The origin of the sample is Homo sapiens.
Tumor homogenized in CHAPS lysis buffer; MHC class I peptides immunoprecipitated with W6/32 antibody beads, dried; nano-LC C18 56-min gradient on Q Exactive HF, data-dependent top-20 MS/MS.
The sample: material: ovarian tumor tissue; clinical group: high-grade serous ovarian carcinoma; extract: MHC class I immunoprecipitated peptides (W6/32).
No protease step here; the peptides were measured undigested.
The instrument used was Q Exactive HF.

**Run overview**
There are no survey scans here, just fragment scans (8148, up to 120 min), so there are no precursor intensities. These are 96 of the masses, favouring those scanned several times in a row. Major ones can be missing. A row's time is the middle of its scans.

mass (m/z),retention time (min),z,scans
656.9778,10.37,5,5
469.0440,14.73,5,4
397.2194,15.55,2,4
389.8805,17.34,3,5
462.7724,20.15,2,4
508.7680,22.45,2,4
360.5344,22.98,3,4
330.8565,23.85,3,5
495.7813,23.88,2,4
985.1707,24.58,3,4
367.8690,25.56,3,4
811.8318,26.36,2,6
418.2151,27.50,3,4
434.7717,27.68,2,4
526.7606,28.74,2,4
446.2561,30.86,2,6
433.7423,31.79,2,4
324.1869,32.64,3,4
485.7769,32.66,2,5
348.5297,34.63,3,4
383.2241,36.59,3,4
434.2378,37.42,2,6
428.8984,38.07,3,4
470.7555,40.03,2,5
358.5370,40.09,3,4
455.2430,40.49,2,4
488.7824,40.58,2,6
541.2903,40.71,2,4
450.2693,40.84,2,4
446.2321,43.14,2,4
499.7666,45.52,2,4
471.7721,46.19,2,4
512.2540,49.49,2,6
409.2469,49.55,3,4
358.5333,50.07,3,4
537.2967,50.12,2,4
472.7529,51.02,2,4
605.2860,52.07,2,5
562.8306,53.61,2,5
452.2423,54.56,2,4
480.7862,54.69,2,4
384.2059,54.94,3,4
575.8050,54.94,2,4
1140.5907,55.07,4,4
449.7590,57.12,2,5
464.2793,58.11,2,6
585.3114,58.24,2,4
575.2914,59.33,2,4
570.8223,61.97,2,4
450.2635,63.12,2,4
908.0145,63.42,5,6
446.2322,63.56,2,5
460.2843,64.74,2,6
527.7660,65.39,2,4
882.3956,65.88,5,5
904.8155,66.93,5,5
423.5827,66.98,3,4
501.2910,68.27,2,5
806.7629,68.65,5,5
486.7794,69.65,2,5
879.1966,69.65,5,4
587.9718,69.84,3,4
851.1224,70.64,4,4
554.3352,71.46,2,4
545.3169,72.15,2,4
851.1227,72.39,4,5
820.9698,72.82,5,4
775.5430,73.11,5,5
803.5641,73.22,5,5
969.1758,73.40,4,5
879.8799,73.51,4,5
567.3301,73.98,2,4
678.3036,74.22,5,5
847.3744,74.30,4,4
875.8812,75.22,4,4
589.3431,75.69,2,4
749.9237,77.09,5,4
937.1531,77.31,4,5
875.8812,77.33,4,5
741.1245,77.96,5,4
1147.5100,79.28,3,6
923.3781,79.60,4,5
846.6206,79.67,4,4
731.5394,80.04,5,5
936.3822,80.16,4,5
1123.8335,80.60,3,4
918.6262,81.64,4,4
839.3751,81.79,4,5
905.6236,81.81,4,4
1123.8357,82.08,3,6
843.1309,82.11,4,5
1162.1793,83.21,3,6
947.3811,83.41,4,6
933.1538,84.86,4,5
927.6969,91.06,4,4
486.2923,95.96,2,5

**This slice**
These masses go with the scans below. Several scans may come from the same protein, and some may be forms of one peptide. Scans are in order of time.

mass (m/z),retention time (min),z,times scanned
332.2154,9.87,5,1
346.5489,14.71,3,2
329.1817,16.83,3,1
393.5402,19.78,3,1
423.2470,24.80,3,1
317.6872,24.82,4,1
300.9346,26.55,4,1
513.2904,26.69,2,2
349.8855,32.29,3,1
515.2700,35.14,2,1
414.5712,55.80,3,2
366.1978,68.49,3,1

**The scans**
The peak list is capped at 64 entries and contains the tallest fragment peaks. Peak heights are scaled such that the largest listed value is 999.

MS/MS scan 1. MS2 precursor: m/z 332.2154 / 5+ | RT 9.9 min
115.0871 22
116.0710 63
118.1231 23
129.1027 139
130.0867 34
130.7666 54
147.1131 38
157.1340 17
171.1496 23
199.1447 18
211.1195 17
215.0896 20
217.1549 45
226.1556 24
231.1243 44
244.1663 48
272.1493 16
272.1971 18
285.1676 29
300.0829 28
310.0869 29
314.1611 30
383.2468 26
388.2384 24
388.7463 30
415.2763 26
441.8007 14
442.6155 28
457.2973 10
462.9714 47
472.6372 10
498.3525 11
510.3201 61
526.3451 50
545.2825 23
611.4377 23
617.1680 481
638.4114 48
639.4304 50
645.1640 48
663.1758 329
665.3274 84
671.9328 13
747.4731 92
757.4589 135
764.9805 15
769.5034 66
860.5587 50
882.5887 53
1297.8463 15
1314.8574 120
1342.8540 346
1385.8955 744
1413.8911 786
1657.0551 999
Likeliest peptide: ARGPKKHLKRVAAPK (98%)
Source protein: Small ribosomal subunit protein eS4, X isoform (RPS4X, P62701) (or a close relative)
Peaks accounted for: y1-18 = 129.10, y1-17 = 130.09, y1 = 147.11, b2-17 = 211.12, y2-18 = 226.16, y2 = 244.17, b3 = 285.17, b7^2 = 388.24, y8^2 = 441.80, b5 = 510.32, b6 = 638.41, b12^2 = 671.93, b14-17^2 = 747.47, b7-18 = 757.46, y7 = 769.50, y8 = 882.59, a12 = 1314.86, b12 = 1342.85, a13 = 1385.90, b13 = 1413.89, precursor = 1657.06

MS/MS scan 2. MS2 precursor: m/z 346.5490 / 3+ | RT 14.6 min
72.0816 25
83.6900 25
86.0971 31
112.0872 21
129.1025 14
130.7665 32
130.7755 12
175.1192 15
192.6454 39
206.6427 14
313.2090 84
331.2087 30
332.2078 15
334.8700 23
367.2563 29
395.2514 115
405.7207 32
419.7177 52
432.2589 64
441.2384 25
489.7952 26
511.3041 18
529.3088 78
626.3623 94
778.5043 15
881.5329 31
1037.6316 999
Likeliest peptide: RRVPPTVGR (99%)
Source protein: Pseudokinase FAM20A (FAM20A, Q96MK3)
Peaks accounted for: immonium V = 72.08, immonium R-17 = 112.09, y1 = 175.12, b3^2 = 206.64, b2 = 313.21, y3 = 331.21, b3-17 = 395.25, y4 = 432.26, y5-18 = 511.30, y5 = 529.31, y6 = 626.36, y8 = 881.53, precursor = 1037.63

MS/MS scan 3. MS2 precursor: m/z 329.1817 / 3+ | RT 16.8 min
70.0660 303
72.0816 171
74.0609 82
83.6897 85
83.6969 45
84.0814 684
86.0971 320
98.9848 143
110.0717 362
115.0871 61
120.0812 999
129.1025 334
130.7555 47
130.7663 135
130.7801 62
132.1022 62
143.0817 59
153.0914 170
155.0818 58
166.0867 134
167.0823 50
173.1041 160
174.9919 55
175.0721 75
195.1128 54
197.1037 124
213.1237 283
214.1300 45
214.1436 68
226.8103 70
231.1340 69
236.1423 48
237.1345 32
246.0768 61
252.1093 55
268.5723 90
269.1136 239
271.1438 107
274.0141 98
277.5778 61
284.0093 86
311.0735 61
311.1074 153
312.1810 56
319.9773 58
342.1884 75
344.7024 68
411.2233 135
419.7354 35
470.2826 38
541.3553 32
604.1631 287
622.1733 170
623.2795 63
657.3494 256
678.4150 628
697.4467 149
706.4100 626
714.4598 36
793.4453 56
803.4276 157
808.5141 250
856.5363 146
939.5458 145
Likeliest peptide: GRAGKVHNF (98%)
Source protein: Cytosolic phospholipase A2 (PLA2G4A, P47712)
Peaks accounted for: immonium V = 72.08, immonium K-17 = 84.08, immonium H = 110.07, immonium F = 120.08, y1 = 166.09, b2-17 = 197.10, b2 = 214.13, b4 = 342.19, b7-18^2 = 344.70, b5 = 470.28, a7 = 678.42, b7 = 706.41, b8-17 = 803.43

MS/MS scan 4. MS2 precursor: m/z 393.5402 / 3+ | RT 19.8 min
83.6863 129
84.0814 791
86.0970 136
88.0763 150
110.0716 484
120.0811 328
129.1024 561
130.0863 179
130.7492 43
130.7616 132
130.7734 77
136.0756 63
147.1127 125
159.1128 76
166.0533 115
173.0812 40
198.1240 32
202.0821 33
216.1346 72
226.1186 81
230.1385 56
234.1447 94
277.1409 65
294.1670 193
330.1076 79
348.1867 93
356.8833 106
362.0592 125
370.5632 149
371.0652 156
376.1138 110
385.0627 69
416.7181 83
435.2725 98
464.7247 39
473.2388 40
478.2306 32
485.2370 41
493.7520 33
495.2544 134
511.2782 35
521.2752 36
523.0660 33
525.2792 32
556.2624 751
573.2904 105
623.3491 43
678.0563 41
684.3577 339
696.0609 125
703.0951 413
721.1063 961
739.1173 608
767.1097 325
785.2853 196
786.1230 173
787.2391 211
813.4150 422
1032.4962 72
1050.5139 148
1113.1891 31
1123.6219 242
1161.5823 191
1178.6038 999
Likeliest peptide: HRFDKFNSK (99%)
Source protein: AMP deaminase 3 (AMPD3, Q01432)
Peaks accounted for: immonium K-17 = 84.08, immonium H = 110.07, immonium F = 120.08, y1-18 = 129.10, y1-17 = 130.09, y1 = 147.11, y2-18 = 216.13, y2 = 234.14, b2-17 = 277.14, b2 = 294.17, y3 = 348.19, b7-17^2 = 464.72, b7^2 = 473.24, y4-17 = 478.23, y4 = 495.25, y8^2 = 521.28, b4 = 556.26, y5 = 623.35, b5 = 684.36, b6-18 = 813.42, b8 = 1032.50, precursor = 1178.60

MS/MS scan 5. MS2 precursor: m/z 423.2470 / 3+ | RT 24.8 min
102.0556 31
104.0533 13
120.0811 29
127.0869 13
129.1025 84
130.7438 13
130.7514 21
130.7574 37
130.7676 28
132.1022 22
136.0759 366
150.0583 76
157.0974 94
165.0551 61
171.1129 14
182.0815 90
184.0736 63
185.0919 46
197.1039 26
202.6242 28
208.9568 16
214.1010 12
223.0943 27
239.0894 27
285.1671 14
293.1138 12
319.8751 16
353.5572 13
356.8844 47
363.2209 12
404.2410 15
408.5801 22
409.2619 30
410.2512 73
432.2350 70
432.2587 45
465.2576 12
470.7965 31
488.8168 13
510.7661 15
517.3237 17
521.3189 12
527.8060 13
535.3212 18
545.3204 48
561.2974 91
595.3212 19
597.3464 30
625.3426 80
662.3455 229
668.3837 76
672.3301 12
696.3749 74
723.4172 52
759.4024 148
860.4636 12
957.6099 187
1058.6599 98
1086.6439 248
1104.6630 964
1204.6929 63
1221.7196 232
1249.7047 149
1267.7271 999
Likeliest peptide: GRAFLKRKEY (99%)
Source protein: NEDD8 ultimate buster 1 (NUB1, Q9Y5A7)
Peaks accounted for: immonium E = 102.06, immonium F = 120.08, immonium Y = 136.08, y1 = 182.08, b2-17 = 197.10, b3 = 285.17, y2-18 = 293.11, a4 = 404.24, b4 = 432.24, b8-17^2 = 470.80, a5 = 517.32, y8^2 = 527.81, b9-17^2 = 535.32, b5 = 545.32, y4 = 595.32, y9-17^2 = 597.35, y5 = 723.42, b8 = 957.61, a9 = 1058.66, b9 = 1086.64, precursor = 1267.73

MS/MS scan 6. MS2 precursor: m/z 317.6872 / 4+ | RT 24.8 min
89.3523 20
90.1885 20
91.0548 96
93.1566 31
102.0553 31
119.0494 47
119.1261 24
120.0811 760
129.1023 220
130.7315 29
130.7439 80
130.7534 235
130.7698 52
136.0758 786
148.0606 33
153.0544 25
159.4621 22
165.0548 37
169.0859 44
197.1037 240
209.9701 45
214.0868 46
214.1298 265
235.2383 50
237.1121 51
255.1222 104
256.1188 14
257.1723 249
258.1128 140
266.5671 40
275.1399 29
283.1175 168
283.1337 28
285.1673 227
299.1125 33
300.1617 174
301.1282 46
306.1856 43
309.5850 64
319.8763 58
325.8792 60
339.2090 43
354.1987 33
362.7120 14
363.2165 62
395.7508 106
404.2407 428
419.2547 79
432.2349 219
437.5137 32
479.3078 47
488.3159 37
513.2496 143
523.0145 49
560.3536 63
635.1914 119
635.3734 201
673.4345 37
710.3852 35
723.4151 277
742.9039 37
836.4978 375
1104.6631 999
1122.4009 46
The same neutral mass as scan 5, in a different charge state and at about the same time. Shared peaks include that scan's b3, b4 and y5.
Likeliest peptide: GRAFLKRKEY (99%)
Source protein: NEDD8 ultimate buster 1 (NUB1, Q9Y5A7)
Peaks accounted for: immonium E = 102.06, immonium F = 120.08, immonium Y = 136.08, b2-17 = 197.10, b2 = 214.13, a3 = 257.17, b3 = 285.17, b8^3 = 319.88, y9^3 = 404.24, b4 = 432.23, b8^2 = 479.31, y5 = 723.42, y6 = 836.50

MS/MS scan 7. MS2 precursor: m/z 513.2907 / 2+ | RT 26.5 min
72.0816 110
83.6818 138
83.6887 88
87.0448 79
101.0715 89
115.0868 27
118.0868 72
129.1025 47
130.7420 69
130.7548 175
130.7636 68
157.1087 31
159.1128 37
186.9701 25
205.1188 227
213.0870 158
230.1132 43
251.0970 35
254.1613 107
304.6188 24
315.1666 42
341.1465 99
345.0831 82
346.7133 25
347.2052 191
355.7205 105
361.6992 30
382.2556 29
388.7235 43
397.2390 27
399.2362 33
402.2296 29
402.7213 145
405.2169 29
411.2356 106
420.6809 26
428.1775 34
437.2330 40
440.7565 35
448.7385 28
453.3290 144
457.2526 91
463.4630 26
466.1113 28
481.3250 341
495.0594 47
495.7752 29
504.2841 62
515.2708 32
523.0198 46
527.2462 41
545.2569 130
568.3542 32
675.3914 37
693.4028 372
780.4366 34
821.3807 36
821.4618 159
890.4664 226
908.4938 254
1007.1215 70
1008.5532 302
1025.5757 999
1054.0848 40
Likeliest peptide: RPKVPDQSV (99%)
Source protein: Arrestin domain-containing protein 4 (ARRDC4, Q8NCT1)
Peaks accounted for: immonium V = 72.08, immonium Q = 101.07, y1 = 118.09, y2 = 205.12, b2 = 254.16, y3-18 = 315.17, internal-PDQ = 341.15, b6^2 = 347.21, b3 = 382.26, b7-18^2 = 402.23, b7-17^2 = 402.72, b7^2 = 411.24, internal-PDQS = 428.18, a4 = 453.33, b4 = 481.33, precursor-18^2 = 504.28, y5-18 = 527.25, y5 = 545.26, b6-18 = 675.39, b6 = 693.40, b7 = 821.46, b8 = 908.49, precursor = 1025.58

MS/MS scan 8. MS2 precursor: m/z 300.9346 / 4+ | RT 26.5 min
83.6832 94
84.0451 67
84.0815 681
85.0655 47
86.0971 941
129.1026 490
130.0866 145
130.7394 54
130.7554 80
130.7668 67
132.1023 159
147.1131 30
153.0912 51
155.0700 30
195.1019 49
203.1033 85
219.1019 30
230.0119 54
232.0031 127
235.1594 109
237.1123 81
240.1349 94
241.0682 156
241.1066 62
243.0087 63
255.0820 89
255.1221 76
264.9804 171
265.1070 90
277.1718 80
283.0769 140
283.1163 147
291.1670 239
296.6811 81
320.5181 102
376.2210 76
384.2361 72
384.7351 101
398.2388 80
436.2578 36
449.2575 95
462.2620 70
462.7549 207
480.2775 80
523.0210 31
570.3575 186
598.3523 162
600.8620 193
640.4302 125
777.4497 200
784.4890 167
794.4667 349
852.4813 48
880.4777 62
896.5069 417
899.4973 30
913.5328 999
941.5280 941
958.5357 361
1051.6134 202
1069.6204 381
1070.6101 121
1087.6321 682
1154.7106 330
Likeliest peptide: RRRELTEKL (35%)
Source protein: Fos-related antigen 2 (FOSL2, P15408), if the peptide is right
Peaks accounted for: immonium E-18 = 84.05, immonium K-17 = 84.08, immonium L/I = 86.10, y1 = 132.10, b3^2 = 235.16, b4-17^2 = 291.17, precursor-17^4 = 296.68, b6-17^2 = 398.24, b7-18^2 = 462.26, b7-17^2 = 462.75, a4 = 570.36, b4 = 598.35, precursor^2 = 600.86, b6-18 = 794.47, a7 = 913.53, b7 = 941.53, b8-18 = 1051.61, b8 = 1069.62

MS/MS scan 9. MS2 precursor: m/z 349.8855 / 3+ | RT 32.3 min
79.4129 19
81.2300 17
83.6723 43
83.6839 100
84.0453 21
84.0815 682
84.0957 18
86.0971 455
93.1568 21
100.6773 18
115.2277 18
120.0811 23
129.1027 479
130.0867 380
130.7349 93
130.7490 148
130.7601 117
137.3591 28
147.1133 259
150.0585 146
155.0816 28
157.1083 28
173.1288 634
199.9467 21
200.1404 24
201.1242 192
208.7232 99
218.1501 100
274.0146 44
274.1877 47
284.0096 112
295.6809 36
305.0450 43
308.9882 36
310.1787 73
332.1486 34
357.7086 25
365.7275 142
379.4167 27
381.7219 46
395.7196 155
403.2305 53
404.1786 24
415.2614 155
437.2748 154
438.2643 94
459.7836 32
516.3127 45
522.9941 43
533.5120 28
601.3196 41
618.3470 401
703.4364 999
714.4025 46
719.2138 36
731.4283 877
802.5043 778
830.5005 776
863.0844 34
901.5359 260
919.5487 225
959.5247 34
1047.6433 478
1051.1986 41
Likeliest peptide: RRFASIVAK (99%)
Source protein: Protein strawberry notch homolog 2 (SBNO2, Q9Y2G9)
Peaks accounted for: immonium K-17 = 84.08, immonium L/I = 86.10, immonium F = 120.08, y1-18 = 129.10, y1-17 = 130.09, y1 = 147.11, b2^2 = 157.11, y2-18 = 200.14, y2-17 = 201.12, y2 = 218.15, b6-17^2 = 357.71, b5-17 = 601.32, b5 = 618.35, a6 = 703.44, b6-17 = 714.40, b6 = 731.43, a7 = 802.50, b7 = 830.50, b8 = 901.54, precursor = 1047.64

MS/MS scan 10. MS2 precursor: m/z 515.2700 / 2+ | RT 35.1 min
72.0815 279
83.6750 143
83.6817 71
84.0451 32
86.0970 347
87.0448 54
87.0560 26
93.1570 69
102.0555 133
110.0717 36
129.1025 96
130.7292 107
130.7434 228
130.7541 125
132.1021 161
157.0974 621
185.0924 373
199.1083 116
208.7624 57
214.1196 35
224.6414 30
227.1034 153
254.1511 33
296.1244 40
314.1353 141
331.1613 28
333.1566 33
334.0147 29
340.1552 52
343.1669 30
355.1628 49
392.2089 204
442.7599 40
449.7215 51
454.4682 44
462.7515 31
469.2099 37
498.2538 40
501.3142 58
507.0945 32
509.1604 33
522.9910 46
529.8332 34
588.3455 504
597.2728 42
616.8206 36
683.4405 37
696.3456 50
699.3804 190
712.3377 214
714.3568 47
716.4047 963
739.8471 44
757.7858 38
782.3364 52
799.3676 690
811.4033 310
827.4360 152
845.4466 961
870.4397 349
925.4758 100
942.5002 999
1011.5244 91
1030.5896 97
Likeliest peptide: SPEQSRNVL (99%)
Source protein: Chromosome alignment-maintaining phosphoprotein 1 (CHAMP1, Q96JM3)
Peaks accounted for: immonium V = 72.08, immonium E-18 = 84.05, immonium L/I = 86.10, immonium N = 87.06, immonium E = 102.06, y1 = 132.10, a2 = 157.10, b2 = 185.09, internal-PE-28 = 199.11, internal-NV = 214.12, internal-PE = 227.10, b3-18 = 296.12, b3 = 314.14, b6^2 = 343.17, internal-PEQ = 355.16, b8^2 = 449.72, y8-18^2 = 462.75, y4 = 501.31, y5 = 588.35, y6-17 = 699.38, internal-PEQSRN = 712.34, y6 = 716.40, b7-17 = 782.34, b7 = 799.37, y7-18 = 827.44, y7 = 845.45, y8-17 = 925.48, y8 = 942.50

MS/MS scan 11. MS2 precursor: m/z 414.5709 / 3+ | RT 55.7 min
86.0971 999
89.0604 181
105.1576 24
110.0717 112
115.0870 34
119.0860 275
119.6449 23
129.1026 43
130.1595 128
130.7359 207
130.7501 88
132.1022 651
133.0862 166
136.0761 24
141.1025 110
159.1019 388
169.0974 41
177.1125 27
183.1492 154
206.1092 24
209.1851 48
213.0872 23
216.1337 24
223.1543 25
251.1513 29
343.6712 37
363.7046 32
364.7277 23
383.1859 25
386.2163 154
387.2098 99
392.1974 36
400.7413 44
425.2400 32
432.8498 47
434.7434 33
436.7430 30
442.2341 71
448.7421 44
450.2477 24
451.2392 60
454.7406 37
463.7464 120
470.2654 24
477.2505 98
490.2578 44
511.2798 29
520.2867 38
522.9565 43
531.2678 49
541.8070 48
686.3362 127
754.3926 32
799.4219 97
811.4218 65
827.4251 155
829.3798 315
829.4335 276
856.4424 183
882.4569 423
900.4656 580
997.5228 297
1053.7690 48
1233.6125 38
Likeliest peptide: APDKHHITPLL (95%)
Source protein: Myotrophin (MTPN, P58546)
Peaks accounted for: immonium L/I = 86.10, immonium H = 110.07, y1 = 132.10, a2 = 141.10, b2 = 169.10, internal-PD = 213.09, internal-HI-28 = 223.15, internal-HI = 251.15, b6^2 = 343.67, b9-18^2 = 490.26, b5-18 = 531.27, b6 = 686.34, b7 = 799.42, b8-18 = 882.46, b8 = 900.47, b9 = 997.52

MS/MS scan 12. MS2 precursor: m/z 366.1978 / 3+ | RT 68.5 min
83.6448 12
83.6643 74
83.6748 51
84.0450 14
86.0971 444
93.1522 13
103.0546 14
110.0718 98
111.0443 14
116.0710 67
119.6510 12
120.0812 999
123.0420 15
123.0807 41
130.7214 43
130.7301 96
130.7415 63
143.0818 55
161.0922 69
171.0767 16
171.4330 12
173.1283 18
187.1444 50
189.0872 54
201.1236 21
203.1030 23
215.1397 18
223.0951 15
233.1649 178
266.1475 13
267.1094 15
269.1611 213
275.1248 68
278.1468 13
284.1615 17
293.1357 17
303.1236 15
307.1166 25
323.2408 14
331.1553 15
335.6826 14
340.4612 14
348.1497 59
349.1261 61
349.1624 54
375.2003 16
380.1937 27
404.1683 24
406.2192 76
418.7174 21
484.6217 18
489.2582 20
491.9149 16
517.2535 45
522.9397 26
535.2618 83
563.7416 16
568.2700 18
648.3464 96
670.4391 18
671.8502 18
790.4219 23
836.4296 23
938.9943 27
Likeliest peptide: FLSTLEHHL (99%)
Source protein: BOS complex subunit NCLN (NCLN, Q969V3)
Peaks accounted for: immonium E-18 = 84.05, immonium L/I = 86.10, immonium H = 110.07, immonium F = 120.08, internal-ST-28 = 161.09, internal-ST-18 = 171.08, internal-LS-28 = 173.13, internal-TL-28 = 187.14, internal-ST = 189.09, internal-LS = 201.12, internal-TL = 215.14, a2 = 233.16, internal-EH = 267.11, y2 = 269.16, internal-HH = 275.12, y6^2 = 375.20, internal-LEH = 380.19, internal-EHH = 404.17, y3 = 406.22, y7^2 = 418.72, y4-18 = 517.25, y4 = 535.26, y5 = 648.35, y7 = 836.43

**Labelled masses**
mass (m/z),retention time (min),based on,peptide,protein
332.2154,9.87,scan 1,ARGPKKHLKRVAAPK,RPS4X (or a close relative)
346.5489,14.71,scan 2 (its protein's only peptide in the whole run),RRVPPTVGR,FAM20A (rests on one peptide)
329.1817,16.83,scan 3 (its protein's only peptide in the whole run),GRAGKVHNF,PLA2G4A (rests on one peptide)
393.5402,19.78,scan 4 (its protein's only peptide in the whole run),HRFDKFNSK,AMPD3 (rests on one peptide)
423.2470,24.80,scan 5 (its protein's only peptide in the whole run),GRAFLKRKEY,NUB1 (rests on one peptide)
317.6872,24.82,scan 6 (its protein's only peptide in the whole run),GRAFLKRKEY,NUB1 (rests on one peptide)
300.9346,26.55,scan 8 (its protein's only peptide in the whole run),RRRELTEKL (only a guess),"FOSL2, if the peptide is right (rests on one peptide)"
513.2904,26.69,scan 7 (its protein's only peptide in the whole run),RPKVPDQSV,ARRDC4 (rests on one peptide)
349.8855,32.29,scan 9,RRFASIVAK,SBNO2
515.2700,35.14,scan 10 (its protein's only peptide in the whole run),SPEQSRNVL,CHAMP1 (rests on one peptide)
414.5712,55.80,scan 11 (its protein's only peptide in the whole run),APDKHHITPLL,MTPN (rests on one peptide)
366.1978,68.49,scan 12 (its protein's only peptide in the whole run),FLSTLEHHL,NCLN (rests on one peptide)